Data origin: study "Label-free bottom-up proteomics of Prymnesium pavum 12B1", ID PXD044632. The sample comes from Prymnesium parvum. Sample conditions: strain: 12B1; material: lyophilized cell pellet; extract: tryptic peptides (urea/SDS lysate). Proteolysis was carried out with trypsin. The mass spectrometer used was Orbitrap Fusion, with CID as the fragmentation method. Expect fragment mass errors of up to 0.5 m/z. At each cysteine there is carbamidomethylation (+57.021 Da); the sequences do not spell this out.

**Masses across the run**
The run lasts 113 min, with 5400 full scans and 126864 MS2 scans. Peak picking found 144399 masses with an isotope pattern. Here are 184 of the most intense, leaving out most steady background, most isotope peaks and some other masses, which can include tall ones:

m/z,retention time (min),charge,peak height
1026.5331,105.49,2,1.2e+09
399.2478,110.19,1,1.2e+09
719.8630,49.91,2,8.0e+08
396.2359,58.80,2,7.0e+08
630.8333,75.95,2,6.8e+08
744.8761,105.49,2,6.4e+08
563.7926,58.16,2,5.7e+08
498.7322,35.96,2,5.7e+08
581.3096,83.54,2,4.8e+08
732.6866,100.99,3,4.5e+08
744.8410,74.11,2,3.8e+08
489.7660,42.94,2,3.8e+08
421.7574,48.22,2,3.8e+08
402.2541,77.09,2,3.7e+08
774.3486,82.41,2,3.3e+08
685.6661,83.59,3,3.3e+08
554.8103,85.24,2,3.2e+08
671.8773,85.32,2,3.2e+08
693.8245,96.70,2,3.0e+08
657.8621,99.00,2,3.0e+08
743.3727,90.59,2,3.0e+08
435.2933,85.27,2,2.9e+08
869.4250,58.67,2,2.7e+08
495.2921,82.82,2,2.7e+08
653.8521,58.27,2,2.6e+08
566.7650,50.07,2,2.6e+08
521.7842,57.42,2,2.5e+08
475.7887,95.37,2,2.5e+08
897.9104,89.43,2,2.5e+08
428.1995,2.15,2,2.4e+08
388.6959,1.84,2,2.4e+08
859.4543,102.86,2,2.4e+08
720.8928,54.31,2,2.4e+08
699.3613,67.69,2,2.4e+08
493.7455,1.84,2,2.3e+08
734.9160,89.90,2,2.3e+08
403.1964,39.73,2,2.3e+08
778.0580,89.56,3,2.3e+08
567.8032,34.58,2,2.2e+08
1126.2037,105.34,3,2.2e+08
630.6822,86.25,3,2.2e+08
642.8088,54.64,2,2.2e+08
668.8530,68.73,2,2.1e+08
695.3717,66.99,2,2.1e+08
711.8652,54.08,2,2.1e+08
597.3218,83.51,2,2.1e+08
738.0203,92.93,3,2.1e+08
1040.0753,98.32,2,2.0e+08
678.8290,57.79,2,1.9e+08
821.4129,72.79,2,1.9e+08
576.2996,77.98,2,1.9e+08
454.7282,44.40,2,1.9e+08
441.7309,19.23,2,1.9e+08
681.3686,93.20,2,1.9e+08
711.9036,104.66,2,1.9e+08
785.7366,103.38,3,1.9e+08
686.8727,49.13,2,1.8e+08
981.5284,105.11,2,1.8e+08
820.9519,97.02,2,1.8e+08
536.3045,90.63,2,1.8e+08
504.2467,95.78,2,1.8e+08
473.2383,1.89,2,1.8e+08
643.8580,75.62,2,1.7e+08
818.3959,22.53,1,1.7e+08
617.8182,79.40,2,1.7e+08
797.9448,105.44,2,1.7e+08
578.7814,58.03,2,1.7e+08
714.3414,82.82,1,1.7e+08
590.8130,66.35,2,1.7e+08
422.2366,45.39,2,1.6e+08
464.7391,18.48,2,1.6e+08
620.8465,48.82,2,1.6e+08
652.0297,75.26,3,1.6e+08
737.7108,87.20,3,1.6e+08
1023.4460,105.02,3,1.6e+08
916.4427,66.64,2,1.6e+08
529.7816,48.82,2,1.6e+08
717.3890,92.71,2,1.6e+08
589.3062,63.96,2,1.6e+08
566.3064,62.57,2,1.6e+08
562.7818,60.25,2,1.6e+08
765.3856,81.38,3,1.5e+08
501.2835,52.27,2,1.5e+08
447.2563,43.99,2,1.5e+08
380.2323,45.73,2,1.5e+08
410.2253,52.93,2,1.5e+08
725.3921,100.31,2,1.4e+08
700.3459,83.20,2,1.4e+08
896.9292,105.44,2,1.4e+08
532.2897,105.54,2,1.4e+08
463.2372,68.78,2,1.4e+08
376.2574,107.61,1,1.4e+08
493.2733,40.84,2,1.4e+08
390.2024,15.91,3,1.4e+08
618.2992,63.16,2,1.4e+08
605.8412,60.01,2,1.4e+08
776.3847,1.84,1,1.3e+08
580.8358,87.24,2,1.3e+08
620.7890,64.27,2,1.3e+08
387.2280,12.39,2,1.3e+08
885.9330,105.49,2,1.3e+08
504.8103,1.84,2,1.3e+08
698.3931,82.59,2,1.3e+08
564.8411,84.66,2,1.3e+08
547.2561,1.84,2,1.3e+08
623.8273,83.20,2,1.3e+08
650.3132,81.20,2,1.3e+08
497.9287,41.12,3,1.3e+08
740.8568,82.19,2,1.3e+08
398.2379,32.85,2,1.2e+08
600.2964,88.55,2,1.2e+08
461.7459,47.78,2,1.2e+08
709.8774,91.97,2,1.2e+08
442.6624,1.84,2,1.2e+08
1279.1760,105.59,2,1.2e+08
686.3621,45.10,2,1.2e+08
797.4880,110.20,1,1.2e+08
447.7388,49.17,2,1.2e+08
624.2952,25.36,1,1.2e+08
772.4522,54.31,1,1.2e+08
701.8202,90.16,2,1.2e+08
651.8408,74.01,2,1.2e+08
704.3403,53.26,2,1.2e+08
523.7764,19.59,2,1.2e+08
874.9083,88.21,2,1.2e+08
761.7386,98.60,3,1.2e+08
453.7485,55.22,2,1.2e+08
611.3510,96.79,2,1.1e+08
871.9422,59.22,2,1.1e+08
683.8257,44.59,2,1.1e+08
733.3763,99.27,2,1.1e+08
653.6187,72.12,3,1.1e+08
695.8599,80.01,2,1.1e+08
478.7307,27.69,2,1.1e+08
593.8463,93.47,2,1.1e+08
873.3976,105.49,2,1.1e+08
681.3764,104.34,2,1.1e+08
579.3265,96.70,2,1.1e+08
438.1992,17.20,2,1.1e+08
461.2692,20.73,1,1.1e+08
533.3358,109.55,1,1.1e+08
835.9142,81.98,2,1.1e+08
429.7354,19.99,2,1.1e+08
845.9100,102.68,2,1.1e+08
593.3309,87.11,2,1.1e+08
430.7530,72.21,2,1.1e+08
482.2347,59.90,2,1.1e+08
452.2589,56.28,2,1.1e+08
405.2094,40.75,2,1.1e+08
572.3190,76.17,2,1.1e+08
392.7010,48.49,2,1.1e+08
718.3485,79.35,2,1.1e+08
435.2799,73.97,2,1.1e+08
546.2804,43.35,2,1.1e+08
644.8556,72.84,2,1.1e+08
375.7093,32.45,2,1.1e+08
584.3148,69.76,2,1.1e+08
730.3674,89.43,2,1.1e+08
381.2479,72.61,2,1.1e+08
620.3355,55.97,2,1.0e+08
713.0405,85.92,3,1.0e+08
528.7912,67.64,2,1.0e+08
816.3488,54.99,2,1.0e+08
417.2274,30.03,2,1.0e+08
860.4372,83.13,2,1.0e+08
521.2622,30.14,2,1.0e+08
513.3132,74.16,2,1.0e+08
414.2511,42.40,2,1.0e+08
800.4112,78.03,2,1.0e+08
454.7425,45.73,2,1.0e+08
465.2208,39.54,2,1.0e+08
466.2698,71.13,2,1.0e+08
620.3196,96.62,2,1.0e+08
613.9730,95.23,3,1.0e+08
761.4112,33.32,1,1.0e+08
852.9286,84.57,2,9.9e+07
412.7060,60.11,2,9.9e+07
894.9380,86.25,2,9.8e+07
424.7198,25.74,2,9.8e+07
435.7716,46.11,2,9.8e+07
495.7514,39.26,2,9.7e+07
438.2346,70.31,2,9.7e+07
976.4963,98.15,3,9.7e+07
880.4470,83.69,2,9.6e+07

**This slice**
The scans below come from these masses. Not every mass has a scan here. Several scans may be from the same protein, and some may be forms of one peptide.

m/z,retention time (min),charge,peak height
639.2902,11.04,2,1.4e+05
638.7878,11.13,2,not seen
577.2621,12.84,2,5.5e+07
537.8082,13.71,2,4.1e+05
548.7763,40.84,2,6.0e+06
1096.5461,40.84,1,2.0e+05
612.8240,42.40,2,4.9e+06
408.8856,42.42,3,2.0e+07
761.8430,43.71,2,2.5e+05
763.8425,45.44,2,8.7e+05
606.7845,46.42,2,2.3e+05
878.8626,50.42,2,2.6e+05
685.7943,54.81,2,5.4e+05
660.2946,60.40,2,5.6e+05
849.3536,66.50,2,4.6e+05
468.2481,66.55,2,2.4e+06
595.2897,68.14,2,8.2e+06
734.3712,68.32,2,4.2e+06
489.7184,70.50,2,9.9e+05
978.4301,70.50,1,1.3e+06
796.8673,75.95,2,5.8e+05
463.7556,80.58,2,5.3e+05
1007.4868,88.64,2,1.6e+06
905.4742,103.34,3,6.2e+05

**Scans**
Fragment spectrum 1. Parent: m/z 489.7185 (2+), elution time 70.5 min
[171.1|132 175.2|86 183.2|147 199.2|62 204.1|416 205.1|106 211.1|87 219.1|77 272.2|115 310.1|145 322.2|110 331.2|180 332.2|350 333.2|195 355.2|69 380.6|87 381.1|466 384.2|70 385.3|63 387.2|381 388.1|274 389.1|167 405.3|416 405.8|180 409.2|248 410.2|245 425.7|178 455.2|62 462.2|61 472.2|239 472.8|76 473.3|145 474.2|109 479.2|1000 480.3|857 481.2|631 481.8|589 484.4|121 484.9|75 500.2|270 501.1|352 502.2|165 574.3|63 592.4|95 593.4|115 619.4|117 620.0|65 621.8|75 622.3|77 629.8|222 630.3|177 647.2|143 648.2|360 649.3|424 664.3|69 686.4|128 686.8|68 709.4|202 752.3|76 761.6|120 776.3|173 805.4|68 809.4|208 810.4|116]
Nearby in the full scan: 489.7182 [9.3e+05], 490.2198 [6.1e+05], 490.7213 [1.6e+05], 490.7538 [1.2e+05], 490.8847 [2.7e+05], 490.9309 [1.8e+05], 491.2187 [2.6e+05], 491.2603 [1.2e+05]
Fragment annotation: {"204.1": "y2 +GK", "332.2": "y3 +Q", "479.2": "y4 +F", "592.4": "y5 +I", "752.3": "y6 +C", "387.2": "b3 +[-17.0265]-QDC", "500.2": "b4 +I", "647.2": "b5 +F", "462.2": "y4-17", "574.3": "y5-18", "630.3": "b5-17", "199.2": "a2", "472.2": "a4"}
Possible peptides:
1. [-17.0265]-QDCIFQGK (0.99)
From: Small ribosomal subunit protein uS17 (AB1Y20_013317, A0AB34IKV7)

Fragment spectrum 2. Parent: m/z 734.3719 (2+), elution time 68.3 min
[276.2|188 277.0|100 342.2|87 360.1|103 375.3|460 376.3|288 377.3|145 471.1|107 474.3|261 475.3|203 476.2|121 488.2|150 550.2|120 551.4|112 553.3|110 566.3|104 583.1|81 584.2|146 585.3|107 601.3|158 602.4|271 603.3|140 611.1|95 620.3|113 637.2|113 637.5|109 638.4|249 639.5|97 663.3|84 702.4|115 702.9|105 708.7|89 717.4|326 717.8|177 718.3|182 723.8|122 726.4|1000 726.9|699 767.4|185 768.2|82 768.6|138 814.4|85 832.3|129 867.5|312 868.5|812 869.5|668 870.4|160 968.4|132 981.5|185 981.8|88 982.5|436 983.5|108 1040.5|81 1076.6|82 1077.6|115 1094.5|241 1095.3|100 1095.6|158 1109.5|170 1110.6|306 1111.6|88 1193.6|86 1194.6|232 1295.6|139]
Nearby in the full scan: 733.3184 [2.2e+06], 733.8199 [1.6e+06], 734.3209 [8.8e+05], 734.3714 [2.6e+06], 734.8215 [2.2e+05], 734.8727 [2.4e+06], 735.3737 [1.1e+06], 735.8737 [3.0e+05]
Fragment annotation: {"276.2": "y2 +TR", "375.3": "y3 +V", "474.3": "y4 +V", "867.5": "y7 +TEY", "360.1": "b4", "488.2": "b5 +Q", "601.3": "b6 +L", "702.4": "b7 +T", "342.2": "b4-18", "471.1": "b5-17", "584.2": "b6-17", "814.4": "b8-17", "726.4": "parent-17^2"}
Possible peptides:
1. SGSQQLTEYVVTR (0.99)
From: Mitogen-activated protein kinase (AB1Y20_005789, A0AB34J0F1)

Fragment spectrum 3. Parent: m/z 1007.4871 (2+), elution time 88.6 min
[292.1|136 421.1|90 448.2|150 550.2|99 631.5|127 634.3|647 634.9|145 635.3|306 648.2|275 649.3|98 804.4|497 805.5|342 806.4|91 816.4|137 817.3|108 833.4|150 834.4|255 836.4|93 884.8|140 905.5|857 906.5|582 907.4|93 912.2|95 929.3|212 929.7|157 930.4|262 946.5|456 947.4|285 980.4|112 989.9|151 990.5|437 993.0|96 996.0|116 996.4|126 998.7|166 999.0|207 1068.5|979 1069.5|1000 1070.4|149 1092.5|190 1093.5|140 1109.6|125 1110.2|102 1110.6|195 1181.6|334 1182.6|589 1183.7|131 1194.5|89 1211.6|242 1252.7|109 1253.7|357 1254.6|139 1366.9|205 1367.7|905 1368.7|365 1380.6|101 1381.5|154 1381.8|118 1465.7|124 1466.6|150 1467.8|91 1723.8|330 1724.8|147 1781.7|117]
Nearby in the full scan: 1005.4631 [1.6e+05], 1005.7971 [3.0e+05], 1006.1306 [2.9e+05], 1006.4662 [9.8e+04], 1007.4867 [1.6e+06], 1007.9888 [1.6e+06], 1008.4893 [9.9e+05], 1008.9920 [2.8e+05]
Fragment annotation: nothing assigned
Possible peptides: no confident match

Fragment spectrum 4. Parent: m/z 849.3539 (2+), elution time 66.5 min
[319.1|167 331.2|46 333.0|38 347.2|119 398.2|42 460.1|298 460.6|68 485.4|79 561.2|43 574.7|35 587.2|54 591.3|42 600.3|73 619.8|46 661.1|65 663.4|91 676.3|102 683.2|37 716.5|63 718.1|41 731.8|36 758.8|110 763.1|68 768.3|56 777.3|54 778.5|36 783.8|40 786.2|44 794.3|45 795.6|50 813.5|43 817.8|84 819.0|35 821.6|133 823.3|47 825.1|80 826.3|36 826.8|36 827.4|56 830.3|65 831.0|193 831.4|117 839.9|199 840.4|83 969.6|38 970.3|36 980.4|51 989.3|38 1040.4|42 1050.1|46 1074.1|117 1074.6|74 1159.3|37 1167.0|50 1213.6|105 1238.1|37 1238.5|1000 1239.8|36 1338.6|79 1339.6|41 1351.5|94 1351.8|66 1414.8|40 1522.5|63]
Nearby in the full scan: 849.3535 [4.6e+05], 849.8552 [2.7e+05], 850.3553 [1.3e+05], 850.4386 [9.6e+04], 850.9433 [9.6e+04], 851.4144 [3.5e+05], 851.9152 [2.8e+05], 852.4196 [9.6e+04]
Fragment annotation: {"333.0": "y3 +EGK", "1040.4": "y9", "1238.5": "y11 +PT", "619.8": "y11^2", "1351.5": "y12 +L", "676.3": "y12^2", "347.2": "b2 +CW", "460.1": "b3 +L", "786.2": "b6 +PTQ", "768.3": "b6-18", "319.1": "a2", "840.4": "parent-18^2"}
Possible peptides:
1. CWLPTQCTCASEGK (0.90)
From: Uncharacterized protein (AB1Y20_015292, A0AB34K044)

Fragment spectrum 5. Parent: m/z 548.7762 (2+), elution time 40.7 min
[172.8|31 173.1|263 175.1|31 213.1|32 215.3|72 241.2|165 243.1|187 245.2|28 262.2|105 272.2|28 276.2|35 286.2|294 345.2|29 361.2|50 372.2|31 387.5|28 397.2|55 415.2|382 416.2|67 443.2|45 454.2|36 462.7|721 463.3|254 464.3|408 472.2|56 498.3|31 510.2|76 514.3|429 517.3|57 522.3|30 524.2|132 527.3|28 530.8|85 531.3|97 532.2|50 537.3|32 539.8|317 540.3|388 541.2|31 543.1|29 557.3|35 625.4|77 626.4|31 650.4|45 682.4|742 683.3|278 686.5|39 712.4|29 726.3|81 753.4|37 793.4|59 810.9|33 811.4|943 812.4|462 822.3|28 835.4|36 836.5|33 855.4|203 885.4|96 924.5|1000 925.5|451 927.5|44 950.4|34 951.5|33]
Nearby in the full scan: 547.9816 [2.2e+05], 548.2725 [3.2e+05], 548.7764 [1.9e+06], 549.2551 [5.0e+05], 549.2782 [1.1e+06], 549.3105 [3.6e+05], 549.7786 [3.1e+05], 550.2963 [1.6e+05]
Fragment annotation: {"262.2": "y2 +DK", "361.2": "y3 +V", "524.2": "y4 +Y", "625.4": "y5 +T", "682.4": "y6 +G", "811.4": "y7 +E", "924.5": "y8 +I", "462.7": "y8^2", "498.3": "y9^2 +A", "173.1": "b2 +TA", "286.2": "b3 +I", "415.2": "b4 +E", "472.2": "b5 +G", "835.4": "b8 +TYV", "950.4": "b9 +D", "245.2": "y2-17", "793.4": "y7-18", "397.2": "b4-18", "454.2": "b5-18", "539.8": "parent-18^2", "416.2": "b4 13C", "626.4": "y5 13C", "683.3": "y6 13C", "812.4": "y7 13C", "925.5": "y8 13C"}
Possible peptides:
1. TAIEGTYVDK (0.99)
From: Small ribosomal subunit protein uS17 (AB1Y20_013317, A0AB34IKV7)

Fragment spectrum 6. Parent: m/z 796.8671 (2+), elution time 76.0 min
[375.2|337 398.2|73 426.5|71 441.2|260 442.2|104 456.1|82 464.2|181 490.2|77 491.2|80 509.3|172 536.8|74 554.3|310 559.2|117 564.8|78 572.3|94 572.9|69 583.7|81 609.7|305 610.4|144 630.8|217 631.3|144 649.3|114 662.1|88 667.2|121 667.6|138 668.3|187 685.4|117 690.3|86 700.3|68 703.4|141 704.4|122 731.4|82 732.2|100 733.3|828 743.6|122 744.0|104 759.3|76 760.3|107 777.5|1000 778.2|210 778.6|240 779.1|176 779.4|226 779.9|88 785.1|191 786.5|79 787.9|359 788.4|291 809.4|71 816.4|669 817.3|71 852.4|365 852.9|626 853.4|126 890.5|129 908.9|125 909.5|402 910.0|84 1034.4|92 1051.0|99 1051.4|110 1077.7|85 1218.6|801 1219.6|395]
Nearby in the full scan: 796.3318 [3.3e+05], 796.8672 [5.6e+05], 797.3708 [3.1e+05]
Fragment annotation: {"464.2": "y4", "777.5": "y7 +PTD", "890.5": "y8 +I", "1034.4": "y10 +GS", "1218.6": "y12 +PS", "609.7": "y12^2", "731.4": "y15^2 +AGD", "559.2": "b6", "703.4": "b8 +GS", "816.4": "b9 +I", "759.3": "y7-18", "685.4": "b8-18", "375.2": "b4 or y3-18", "787.9": "parent-18^2", "817.3": "b9 13C", "1219.6": "y12 13C"}
Possible peptides:
1. MAGDPSGSIPTDAAFR (0.90)
From: EF-hand domain-containing protein (AB1Y20_011944, A0AB34IPT5)

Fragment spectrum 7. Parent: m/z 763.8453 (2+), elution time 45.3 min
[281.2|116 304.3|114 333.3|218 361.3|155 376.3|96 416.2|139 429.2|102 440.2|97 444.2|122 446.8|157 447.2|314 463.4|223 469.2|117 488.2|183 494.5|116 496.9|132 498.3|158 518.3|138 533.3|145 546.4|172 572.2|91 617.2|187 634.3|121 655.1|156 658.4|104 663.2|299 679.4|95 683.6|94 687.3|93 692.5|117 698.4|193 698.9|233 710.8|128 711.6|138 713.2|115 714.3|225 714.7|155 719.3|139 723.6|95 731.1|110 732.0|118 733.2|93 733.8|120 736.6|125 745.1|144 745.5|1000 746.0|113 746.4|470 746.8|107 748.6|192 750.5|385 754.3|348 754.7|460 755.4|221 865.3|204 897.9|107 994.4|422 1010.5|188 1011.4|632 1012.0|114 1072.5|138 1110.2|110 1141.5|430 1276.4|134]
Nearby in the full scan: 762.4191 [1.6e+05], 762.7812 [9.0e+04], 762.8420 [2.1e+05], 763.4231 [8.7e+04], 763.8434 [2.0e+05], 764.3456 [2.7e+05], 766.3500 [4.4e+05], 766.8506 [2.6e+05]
Fragment annotation: {"463.4": "y3 +CKR", "679.4": "y5 +TD", "750.5": "y6 +A", "865.3": "y7 +D", "994.4": "y8 +E", "1141.5": "y9 +F", "533.3": "b5", "754.7": "parent-18^2"}
Possible peptides:
1. ISNAFEDATDCKR (0.99)
From: Mitogen-activated protein kinase (AB1Y20_005789, A0AB34J0F1)

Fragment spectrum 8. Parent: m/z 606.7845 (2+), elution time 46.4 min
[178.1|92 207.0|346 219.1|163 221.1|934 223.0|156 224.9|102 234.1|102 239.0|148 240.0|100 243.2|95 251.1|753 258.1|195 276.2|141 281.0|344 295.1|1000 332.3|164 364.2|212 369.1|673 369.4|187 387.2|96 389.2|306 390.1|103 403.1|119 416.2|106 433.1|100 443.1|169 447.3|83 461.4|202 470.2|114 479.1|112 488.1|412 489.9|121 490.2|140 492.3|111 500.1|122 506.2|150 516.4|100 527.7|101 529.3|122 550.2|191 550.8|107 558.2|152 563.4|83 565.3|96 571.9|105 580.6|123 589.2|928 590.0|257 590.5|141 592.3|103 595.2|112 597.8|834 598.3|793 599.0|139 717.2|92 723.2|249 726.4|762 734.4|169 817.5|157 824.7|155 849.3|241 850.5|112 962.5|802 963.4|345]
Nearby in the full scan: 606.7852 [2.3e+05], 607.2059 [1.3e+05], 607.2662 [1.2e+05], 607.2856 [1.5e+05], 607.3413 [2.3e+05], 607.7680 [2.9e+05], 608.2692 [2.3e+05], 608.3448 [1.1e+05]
Fragment annotation: {"403.1": "y3 +PMR", "490.2": "y4 +S", "734.4": "y6 +ED", "849.3": "y7 +D", "962.5": "y8 +I", "550.2": "y9^2 +H", "251.1": "b2 +LH", "364.2": "b3 +I", "479.1": "b4 +D", "723.2": "b6 +ED", "717.2": "y6-17", "597.8": "parent-18^2", "850.5": "y7 13C", "963.4": "y8 13C"}
Possible peptides:
1. LHIDEDSPMR (0.99)
From: Uncharacterized protein (AB1Y20_015292, A0AB34K044)

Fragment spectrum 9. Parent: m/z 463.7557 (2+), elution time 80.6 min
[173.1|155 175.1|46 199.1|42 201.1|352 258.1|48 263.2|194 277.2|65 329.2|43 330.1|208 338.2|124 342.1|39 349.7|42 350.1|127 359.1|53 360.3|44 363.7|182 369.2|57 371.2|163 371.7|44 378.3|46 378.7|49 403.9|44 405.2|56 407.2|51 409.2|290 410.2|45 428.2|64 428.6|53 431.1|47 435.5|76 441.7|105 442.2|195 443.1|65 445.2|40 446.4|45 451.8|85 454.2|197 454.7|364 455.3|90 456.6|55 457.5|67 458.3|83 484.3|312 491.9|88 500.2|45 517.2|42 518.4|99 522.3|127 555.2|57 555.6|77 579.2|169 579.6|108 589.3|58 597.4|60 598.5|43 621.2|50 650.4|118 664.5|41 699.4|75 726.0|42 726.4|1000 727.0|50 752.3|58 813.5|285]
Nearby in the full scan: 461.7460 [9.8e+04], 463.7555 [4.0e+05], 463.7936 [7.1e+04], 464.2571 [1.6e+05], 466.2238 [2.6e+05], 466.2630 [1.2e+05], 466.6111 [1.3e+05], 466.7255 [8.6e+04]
Fragment annotation: {"175.1": "y1 +R", "338.2": "y2 +Y", "409.2": "y3 +A", "522.3": "y4 +L", "579.2": "y5 +G", "726.4": "y6 +F", "363.7": "y6^2", "813.5": "y7 +S", "201.1": "b2 +IS", "405.2": "b4 +FG", "518.4": "b5 +L", "589.3": "b6 +A", "330.1": "b3-18", "173.1": "a2", "454.7": "parent-18^2", "410.2": "y3 13C"}
Possible peptides:
1. ISFGLAYR (0.99)
From: Calmodulin (AB1Y20_003586, A0AB34J840)

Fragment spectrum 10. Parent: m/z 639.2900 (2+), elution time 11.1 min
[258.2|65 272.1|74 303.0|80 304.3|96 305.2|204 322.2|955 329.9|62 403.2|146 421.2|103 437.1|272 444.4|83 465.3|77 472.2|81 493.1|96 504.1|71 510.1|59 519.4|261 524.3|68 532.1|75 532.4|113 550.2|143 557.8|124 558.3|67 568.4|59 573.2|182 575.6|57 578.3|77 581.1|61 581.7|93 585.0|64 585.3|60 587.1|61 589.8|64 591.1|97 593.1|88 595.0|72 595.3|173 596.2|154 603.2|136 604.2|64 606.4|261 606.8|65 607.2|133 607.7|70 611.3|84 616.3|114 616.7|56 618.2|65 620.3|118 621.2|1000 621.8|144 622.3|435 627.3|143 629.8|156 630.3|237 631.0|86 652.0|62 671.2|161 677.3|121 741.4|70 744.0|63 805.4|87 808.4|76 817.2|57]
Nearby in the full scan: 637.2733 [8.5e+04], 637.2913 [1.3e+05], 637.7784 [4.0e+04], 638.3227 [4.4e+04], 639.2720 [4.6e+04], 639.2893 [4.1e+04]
Fragment annotation: {"519.4": "y4", "606.4": "y5 +S", "677.3": "y6 +A", "805.4": "y7 +Q", "403.2": "y7^2", "272.1": "b3 +AEA", "472.2": "b5 +AE", "671.2": "b7 +QA", "741.4": "b8-17", "629.8": "parent-18^2"}
Possible peptides:
1. AEAAEQASSEQR picked at isotope +1 (0.99)
From: Fibronectin type-III domain-containing protein (AB1Y20_007815, A0AB34IRZ9)

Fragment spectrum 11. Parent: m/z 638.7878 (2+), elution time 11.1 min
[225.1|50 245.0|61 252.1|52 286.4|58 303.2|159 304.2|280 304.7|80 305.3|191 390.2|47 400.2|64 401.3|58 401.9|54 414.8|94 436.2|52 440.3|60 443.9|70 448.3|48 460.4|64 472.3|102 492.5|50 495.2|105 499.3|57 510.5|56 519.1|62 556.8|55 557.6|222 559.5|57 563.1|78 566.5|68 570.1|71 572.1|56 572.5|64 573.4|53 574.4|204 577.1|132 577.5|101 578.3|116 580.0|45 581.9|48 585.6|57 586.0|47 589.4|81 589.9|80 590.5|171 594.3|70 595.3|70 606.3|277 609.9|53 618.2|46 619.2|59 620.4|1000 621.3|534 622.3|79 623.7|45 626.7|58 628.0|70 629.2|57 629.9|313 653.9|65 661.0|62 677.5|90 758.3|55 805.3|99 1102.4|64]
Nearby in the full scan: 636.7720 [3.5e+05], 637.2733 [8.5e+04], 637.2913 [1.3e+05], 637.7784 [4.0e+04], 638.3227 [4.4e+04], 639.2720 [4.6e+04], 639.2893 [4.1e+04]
Fragment annotation: {"303.2": "y2 +QR", "606.3": "y5 +SSE", "677.5": "y6 +A", "805.3": "y7 +Q", "472.3": "b5", "1102.4": "b11", "629.9": "parent-18^2"}
Possible peptides:
1. AEAAEQASSEQR (0.85)
From: Fibronectin type-III domain-containing protein (AB1Y20_007815, A0AB34IRZ9)

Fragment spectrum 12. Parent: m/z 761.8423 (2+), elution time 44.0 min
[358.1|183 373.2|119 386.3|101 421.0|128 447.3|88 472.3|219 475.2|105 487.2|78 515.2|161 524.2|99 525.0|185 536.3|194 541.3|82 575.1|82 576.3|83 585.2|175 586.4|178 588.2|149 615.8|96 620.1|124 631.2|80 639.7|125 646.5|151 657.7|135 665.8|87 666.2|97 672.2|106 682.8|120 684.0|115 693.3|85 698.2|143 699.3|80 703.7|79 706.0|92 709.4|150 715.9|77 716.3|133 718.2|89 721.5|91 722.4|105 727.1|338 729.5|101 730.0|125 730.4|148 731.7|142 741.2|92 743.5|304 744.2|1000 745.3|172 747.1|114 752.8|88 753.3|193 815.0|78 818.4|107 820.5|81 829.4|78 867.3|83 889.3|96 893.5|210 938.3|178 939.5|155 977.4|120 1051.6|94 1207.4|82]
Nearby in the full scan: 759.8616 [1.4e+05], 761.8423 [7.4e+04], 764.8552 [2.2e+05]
Fragment annotation: {"722.4": "y6", "938.3": "y8 +SE", "1051.6": "y9 +I", "373.2": "b3 +NEE", "472.3": "b4 +V", "585.2": "b5 +I", "672.2": "b6 +S", "631.2": "y11-18^2", "752.8": "parent-18^2"}
Possible peptides:
1. NEEVISETTETDR (0.90)
From: Bardet-Biedl syndrome 2 protein homolog (AB1Y20_004884, A0AB34J0I8)

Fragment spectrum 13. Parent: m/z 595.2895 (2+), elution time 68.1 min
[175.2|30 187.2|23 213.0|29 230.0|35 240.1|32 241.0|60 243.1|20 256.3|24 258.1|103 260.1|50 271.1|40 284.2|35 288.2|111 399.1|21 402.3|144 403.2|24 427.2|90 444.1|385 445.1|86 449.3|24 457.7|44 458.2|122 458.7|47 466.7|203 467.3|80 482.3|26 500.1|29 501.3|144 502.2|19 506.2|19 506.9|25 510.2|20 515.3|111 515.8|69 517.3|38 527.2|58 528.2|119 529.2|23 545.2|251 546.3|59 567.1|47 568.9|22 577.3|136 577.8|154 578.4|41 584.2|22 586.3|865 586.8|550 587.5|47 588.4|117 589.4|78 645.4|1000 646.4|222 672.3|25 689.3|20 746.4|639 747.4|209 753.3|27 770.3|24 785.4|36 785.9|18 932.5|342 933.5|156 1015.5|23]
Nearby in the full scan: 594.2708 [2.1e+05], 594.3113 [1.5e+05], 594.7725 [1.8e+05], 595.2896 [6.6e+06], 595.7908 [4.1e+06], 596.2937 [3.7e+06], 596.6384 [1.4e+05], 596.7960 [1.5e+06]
Fragment annotation: {"175.2": "y1 +R", "288.2": "y2 +I", "402.3": "y3 +N", "501.3": "y4 +V", "588.4": "y5 +S", "645.4": "y6 +G", "746.4": "y7 +T", "932.5": "y8 +W", "466.7": "y8^2", "515.3": "y9^2 +P", "258.1": "b2 +CP", "444.1": "b3 +W", "545.2": "b4 +T", "689.3": "b6 +GS", "1015.5": "b9 +VNI", "271.1": "y2-17", "240.1": "b2-18", "427.2": "b3-17", "527.2": "b4-18", "528.2": "b4-17", "584.2": "b5-18", "770.3": "b7-18", "230.0": "a2", "517.3": "a4", "586.3": "parent-18^2", "403.2": "y3 13C", "445.1": "b3 13C", "502.2": "y4 13C", "529.2": "b4-17 13C", "546.3": "b4 13C", "646.4": "y6 13C", "747.4": "y7 13C", "933.5": "y8 13C"}
Possible peptides:
1. CPWTGSVNIR (0.99)
From: Small ribosomal subunit protein uS17 (AB1Y20_013317, A0AB34IKV7)

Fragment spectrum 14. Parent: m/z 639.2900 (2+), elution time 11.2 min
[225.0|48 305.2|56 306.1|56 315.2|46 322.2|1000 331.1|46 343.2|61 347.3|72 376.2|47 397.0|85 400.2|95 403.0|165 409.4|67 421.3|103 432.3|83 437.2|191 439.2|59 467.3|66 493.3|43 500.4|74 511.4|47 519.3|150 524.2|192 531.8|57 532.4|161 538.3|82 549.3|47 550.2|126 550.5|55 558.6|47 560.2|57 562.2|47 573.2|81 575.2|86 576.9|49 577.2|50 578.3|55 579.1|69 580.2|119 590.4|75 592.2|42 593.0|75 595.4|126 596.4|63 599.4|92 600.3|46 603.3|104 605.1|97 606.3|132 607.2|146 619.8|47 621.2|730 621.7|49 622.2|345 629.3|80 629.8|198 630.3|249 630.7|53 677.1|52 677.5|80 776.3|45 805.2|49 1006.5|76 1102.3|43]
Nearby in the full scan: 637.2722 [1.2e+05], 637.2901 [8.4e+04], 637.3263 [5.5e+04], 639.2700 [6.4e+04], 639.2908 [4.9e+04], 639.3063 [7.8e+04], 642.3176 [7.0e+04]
Fragment annotation: {"432.3": "y3 +EQR", "519.3": "y4 +S", "606.3": "y5 +S", "677.5": "y6 +A", "603.3": "y11^2", "343.2": "b4", "315.2": "a4", "629.8": "parent-18^2"}
Possible peptides:
1. AEAAEQASSEQR picked at isotope +1 (0.99)
From: Fibronectin type-III domain-containing protein (AB1Y20_007815, A0AB34IRZ9)

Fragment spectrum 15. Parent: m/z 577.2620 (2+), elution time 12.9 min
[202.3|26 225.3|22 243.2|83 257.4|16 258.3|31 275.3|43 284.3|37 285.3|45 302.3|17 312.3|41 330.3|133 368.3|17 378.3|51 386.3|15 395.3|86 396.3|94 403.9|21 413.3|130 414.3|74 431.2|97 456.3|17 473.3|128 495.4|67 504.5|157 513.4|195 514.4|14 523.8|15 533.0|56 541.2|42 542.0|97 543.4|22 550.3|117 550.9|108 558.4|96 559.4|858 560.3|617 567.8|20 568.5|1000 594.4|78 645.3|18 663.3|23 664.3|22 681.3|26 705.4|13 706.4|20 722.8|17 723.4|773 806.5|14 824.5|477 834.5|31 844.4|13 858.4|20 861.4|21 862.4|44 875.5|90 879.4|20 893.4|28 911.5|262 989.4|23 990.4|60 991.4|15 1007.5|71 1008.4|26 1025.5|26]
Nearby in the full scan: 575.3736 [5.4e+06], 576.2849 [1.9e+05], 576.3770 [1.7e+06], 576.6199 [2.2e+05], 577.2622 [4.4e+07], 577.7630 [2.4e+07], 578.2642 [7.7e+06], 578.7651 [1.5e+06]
Fragment annotation: nothing assigned
Possible peptides: unknown

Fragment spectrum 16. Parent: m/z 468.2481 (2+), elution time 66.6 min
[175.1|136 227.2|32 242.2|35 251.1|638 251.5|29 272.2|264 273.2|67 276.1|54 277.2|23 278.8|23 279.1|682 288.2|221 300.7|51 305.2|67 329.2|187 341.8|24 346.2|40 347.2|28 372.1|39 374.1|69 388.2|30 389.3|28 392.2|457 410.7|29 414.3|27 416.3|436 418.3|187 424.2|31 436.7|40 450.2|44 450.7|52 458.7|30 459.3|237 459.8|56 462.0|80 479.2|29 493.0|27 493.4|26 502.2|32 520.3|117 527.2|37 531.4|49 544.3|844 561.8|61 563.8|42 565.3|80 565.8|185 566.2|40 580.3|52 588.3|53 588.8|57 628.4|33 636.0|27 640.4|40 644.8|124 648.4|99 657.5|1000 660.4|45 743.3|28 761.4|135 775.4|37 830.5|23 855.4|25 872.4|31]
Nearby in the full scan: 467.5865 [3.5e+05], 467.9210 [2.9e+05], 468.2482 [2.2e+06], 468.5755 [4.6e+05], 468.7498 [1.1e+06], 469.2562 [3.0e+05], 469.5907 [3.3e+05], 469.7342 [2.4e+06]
Fragment annotation: {"175.1": "y1 +R", "288.2": "y2 +L", "416.3": "y3 +Q", "544.3": "y4 +Q", "657.5": "y5 +L", "329.2": "y5^2", "279.1": "b2 +DY", "392.2": "b3 +L", "520.3": "b4 +Q", "648.4": "b5 +Q", "761.4": "b6 +L", "640.4": "y5-17", "502.2": "b4-18", "743.3": "b6-18", "251.1": "a2", "459.3": "parent-18^2"}
Possible peptides:
1. DYLQQLR (0.99)
From: Mitogen-activated protein kinase (AB1Y20_005789, A0AB34J0F1)

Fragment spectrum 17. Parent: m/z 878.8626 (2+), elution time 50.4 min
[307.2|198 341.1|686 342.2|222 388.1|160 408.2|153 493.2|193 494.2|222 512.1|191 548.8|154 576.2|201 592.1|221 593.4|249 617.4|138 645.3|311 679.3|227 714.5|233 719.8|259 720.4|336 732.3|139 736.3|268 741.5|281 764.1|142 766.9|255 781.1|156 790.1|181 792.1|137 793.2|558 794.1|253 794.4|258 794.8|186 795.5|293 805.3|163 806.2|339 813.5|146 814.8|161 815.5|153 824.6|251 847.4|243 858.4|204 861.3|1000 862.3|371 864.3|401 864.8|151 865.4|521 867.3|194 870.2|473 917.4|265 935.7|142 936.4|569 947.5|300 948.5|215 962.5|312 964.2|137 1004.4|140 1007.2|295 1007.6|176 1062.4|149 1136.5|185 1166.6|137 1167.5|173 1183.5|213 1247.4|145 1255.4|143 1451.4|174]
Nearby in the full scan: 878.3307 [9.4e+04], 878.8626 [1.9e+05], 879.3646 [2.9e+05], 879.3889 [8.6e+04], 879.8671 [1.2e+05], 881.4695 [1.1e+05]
Fragment annotation: {"307.2": "y2 +CK", "493.2": "y4 +AD", "592.1": "y5 +V", "679.3": "y6 +S", "736.3": "y7 +G", "793.2": "y8 +G", "864.3": "y9 +A", "1166.6": "y12 +CAA", "964.2": "b9", "917.4": "y10-18", "388.1": "b3-18", "805.3": "b7-17", "1004.4": "b10-17", "1247.4": "b13-17", "870.2": "parent-18^2", "794.1": "y8 13C"}
Possible peptides:
1. EFEANCAAAGGSVADCK (0.99)
From: Uncharacterized protein (AB1Y20_014448, A0AB34IGT1)

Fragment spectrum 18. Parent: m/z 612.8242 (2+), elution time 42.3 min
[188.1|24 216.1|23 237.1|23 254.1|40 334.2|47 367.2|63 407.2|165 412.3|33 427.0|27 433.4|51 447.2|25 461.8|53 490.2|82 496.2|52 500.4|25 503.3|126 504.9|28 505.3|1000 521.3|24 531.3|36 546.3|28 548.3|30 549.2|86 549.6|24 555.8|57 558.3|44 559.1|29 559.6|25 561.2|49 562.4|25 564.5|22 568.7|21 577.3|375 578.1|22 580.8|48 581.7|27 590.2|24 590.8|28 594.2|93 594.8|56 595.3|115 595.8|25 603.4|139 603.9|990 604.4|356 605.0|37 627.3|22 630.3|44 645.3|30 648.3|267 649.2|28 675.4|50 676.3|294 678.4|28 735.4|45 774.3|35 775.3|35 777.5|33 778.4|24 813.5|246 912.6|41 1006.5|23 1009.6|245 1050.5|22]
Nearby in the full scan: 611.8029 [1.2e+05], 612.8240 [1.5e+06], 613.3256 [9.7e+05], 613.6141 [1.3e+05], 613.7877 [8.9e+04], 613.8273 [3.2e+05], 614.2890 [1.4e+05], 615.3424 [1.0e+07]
Fragment annotation: {"490.2": "y4", "577.3": "y5 +S", "676.3": "y6 +V", "813.5": "y7 +H", "407.2": "y7^2", "1009.6": "y9 +PV", "505.3": "y9^2", "555.8": "y10^2 +T", "216.1": "b2 +NT", "412.3": "b4 +PV", "549.2": "b5 +H", "648.3": "b6 +V", "735.4": "b7 +S", "1050.5": "b10 +PAF", "531.3": "b5-18", "630.3": "b6-18", "188.1": "a2", "521.3": "a5", "603.9": "parent-18^2", "578.1": "y5 13C", "649.2": "b6 13C"}
Possible peptides:
1. NTPVHVSPAFR (0.99)
From: Small ribosomal subunit protein uS17 (AB1Y20_013317, A0AB34IKV7)

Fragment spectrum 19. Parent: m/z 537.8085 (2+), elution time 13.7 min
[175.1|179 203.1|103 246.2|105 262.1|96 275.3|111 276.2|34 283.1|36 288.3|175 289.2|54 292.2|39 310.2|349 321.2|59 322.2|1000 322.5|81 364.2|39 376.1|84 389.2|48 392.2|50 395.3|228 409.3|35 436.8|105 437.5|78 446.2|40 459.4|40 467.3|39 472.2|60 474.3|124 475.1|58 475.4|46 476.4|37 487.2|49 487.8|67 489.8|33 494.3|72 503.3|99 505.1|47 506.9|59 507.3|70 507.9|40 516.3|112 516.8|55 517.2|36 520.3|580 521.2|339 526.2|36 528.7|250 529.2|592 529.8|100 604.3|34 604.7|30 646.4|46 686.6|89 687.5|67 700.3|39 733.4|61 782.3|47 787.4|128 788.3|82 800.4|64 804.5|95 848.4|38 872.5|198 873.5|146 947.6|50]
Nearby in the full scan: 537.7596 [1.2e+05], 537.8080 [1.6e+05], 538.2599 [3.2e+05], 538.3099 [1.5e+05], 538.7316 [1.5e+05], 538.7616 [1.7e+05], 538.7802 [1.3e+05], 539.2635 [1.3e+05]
Fragment annotation: {"275.3": "y2 +KK", "459.4": "y4 +AI", "686.6": "y6 +QV", "872.5": "y8 +GE", "436.8": "y8^2", "203.1": "b2 +TT", "389.2": "b4 +GE", "800.4": "b8", "782.3": "b8-18", "175.1": "a2", "529.2": "parent-18^2"}
Possible peptides:
1. TTGEQVAIKK (0.99)
From: Mitogen-activated protein kinase (AB1Y20_005789, A0AB34J0F1)

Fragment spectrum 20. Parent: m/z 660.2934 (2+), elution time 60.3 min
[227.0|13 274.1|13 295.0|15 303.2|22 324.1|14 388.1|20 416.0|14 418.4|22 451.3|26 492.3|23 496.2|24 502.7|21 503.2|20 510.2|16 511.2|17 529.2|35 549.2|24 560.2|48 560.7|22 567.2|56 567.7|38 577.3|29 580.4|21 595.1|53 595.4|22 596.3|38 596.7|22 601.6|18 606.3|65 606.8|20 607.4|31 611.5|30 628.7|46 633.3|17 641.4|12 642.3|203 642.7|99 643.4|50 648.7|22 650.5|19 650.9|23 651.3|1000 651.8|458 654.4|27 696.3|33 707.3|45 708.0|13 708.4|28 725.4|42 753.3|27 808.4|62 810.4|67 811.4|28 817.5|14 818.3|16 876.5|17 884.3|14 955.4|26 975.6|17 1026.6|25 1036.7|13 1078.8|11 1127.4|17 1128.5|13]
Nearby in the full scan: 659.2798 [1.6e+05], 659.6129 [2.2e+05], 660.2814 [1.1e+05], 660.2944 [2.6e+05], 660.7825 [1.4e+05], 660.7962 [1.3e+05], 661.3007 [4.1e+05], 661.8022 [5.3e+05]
Fragment annotation: nothing assigned
Possible peptides: not identified

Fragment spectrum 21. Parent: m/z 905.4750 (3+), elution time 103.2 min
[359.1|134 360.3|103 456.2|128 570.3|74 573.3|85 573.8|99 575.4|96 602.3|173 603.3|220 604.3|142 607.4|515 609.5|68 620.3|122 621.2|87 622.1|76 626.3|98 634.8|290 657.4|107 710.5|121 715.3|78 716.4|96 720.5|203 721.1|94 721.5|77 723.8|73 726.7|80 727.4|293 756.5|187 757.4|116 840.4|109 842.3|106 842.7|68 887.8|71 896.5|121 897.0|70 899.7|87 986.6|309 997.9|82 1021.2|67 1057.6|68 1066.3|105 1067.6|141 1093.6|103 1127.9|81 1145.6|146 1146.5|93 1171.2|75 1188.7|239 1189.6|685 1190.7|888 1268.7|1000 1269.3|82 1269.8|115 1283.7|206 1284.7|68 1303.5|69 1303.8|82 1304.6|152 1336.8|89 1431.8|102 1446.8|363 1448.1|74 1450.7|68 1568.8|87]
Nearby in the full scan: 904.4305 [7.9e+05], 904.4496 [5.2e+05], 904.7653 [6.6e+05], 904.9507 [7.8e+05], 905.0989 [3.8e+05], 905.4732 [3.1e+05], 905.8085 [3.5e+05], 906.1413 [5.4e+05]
Fragment annotation: {"575.4": "y5", "842.7": "y8 +PAV", "986.6": "y10 +SG", "1057.6": "y11 +A", "1268.7": "y13 +PN", "634.8": "y13^2", "1431.8": "y14 +Y", "716.4": "y14^2", "997.9": "y19^2", "720.5": "b7", "1283.7": "b12", "1446.8": "b13 +Y", "723.8": "b13^2", "1021.2": "b20^2", "1127.9": "b22^2 +VD", "657.4": "y6-17", "727.4": "y7-18", "603.3": "b6-18"}
Possible peptides:
1. LPNKPAVPFSTMYPNASGPAVDLLSK (0.99)
From: Mitogen-activated protein kinase (AB1Y20_005789, A0AB34J0F1)

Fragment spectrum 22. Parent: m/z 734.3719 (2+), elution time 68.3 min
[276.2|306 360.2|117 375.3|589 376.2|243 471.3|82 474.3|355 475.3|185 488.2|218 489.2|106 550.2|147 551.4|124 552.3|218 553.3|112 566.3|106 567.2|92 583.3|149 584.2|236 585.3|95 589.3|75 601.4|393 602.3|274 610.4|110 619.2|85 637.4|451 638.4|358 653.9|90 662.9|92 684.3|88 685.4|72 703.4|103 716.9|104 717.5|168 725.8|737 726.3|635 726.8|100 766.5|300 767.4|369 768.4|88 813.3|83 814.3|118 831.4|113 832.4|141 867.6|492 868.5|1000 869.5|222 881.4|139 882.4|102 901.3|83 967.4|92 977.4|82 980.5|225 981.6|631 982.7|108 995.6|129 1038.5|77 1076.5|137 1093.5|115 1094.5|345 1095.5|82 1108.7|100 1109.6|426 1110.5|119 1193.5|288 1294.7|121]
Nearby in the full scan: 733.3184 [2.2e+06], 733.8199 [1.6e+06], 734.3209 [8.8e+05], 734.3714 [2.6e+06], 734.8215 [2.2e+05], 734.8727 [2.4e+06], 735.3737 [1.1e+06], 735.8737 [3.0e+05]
Same precursor as scan 2 and at about the same time. The peaks in common include scan 2's b4, b5, b6, y2, y3, y4 and y7.
Fragment annotation: {"276.2": "y2 +TR", "375.3": "y3 +V", "474.3": "y4 +V", "637.4": "y5 +Y", "766.5": "y6 +E", "867.6": "y7 +T", "980.5": "y8 +L", "1108.7": "y9 +Q", "360.2": "b4", "488.2": "b5 +Q", "601.4": "b6 +L", "831.4": "b8 +TE", "1093.5": "b10 +YV", "471.3": "b5-17", "583.3": "b6-18", "684.3": "b7-18", "814.3": "b8-17", "977.4": "b9-17", "1076.5": "b10-17", "725.8": "parent-18^2", "726.3": "parent-17^2"}
Possible peptides:
1. SGSQQLTEYVVTR (0.99)
From: Mitogen-activated protein kinase (AB1Y20_005789, A0AB34J0F1)

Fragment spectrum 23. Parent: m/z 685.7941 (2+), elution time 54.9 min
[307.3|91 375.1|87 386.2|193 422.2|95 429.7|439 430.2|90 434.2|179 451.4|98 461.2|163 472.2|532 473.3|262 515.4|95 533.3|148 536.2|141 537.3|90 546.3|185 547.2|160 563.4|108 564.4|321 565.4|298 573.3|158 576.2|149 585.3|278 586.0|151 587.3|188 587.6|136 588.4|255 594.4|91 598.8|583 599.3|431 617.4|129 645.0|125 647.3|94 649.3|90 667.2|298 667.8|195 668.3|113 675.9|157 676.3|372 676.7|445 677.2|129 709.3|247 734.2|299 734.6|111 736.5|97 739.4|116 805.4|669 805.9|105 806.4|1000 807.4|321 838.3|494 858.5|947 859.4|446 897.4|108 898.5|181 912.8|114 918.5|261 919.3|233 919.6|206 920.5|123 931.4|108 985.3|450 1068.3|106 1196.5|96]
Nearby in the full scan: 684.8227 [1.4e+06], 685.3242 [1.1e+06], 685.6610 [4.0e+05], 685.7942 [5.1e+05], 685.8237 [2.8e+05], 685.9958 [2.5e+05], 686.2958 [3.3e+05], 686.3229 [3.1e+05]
Relative to scan 7, this peptide measures about 156.10 Da lighter. Shared peaks include that scan's b5. Shifted by that mass: scan 7's y3 to 307.3 (y2 here), y6 to 594.4 (y5 here), y7 to 709.3 (y6 here), y8 to 838.3 (y7 here), y9 to 985.3 (y8 here).
Fragment annotation: {"307.3": "y2 +CK", "422.2": "y3 +D", "594.4": "y5 +AT", "709.3": "y6 +D", "838.3": "y7 +E", "985.3": "y8 +F", "586.0": "y10^2 +NA", "386.2": "b4", "533.3": "b5 +F", "576.2": "y5-18", "515.4": "b5-18", "931.4": "b9-18", "676.7": "parent-18^2"}
Possible peptides:
1. ISNAFEDATDCK (0.90)
From: Mitogen-activated protein kinase (AB1Y20_005789, A0AB34J0F1)

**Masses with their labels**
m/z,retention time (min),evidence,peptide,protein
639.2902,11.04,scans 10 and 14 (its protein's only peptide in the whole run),AEAAEQASSEQR picked at isotope +1,Fibronectin type-III domain-containing protein (A0AB34IRZ9) (rests on one peptide)
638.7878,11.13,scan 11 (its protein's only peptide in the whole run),AEAAEQASSEQR,Fibronectin type-III domain-containing protein (A0AB34IRZ9) (rests on one peptide)
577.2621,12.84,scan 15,unlabelled,-
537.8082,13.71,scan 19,TTGEQVAIKK,Mitogen-activated protein kinase (A0AB34J0F1)
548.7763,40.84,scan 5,TAIEGTYVDK,Small ribosomal subunit protein uS17 (A0AB34IKV7)
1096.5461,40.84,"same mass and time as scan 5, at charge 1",TAIEGTYVDK,Small ribosomal subunit protein uS17 (A0AB34IKV7)
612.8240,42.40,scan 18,NTPVHVSPAFR,Small ribosomal subunit protein uS17 (A0AB34IKV7)
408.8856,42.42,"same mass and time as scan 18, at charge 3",NTPVHVSPAFR,Small ribosomal subunit protein uS17 (A0AB34IKV7)
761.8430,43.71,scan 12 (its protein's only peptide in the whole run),NEEVISETTETDR,Bardet-Biedl syndrome 2 protein homolog (A0AB34J0I8) (rests on one peptide)
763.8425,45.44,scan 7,ISNAFEDATDCKR,Mitogen-activated protein kinase (A0AB34J0F1)
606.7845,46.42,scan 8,LHIDEDSPMR,Uncharacterized protein (A0AB34K044)
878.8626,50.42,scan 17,EFEANCAAAGGSVADCK,Uncharacterized protein (A0AB34IGT1)
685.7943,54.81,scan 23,ISNAFEDATDCK,Mitogen-activated protein kinase (A0AB34J0F1)
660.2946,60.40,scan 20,unlabelled,-
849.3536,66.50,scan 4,CWLPTQCTCASEGK,Uncharacterized protein (A0AB34K044)
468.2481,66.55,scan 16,DYLQQLR,Mitogen-activated protein kinase (A0AB34J0F1)
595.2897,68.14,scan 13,CPWTGSVNIR,Small ribosomal subunit protein uS17 (A0AB34IKV7)
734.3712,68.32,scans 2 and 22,SGSQQLTEYVVTR,Mitogen-activated protein kinase (A0AB34J0F1)
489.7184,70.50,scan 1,[-17.0265]-QDCIFQGK,Small ribosomal subunit protein uS17 (A0AB34IKV7)
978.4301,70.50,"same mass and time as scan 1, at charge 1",[-17.0265]-QDCIFQGK,Small ribosomal subunit protein uS17 (A0AB34IKV7)
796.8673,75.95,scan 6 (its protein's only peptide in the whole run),MAGDPSGSIPTDAAFR,EF-hand domain-containing protein (A0AB34IPT5) (rests on one peptide)
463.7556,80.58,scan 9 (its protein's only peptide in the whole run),ISFGLAYR,Calmodulin (A0AB34J840) (rests on one peptide)
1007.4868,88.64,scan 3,unlabelled,-
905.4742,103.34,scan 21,LPNKPAVPFSTMYPNASGPAVDLLSK,Mitogen-activated protein kinase (A0AB34J0F1)

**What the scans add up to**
- Scans 1, 5, 13 and 18: 4 peptides of Small ribosomal subunit protein uS17 (AB1Y20_013317, A0AB34IKV7). These scans cover residues 19-26, 55-64, 66-75 and 114-124 of its 164 residues.
- Scans 2, 7, 16, 19, 21, 22 and 23: 6 peptides of Mitogen-activated protein kinase (AB1Y20_005789, A0AB34J0F1). These scans cover residues 44-66, 181-193, 234-240 and 269-294 of its 368 residues.
- Scans 4 and 8: 2 peptides of Uncharacterized protein (AB1Y20_015292, A0AB34K044). These scans cover residues 74-87 and 143-152 of its 163 residues.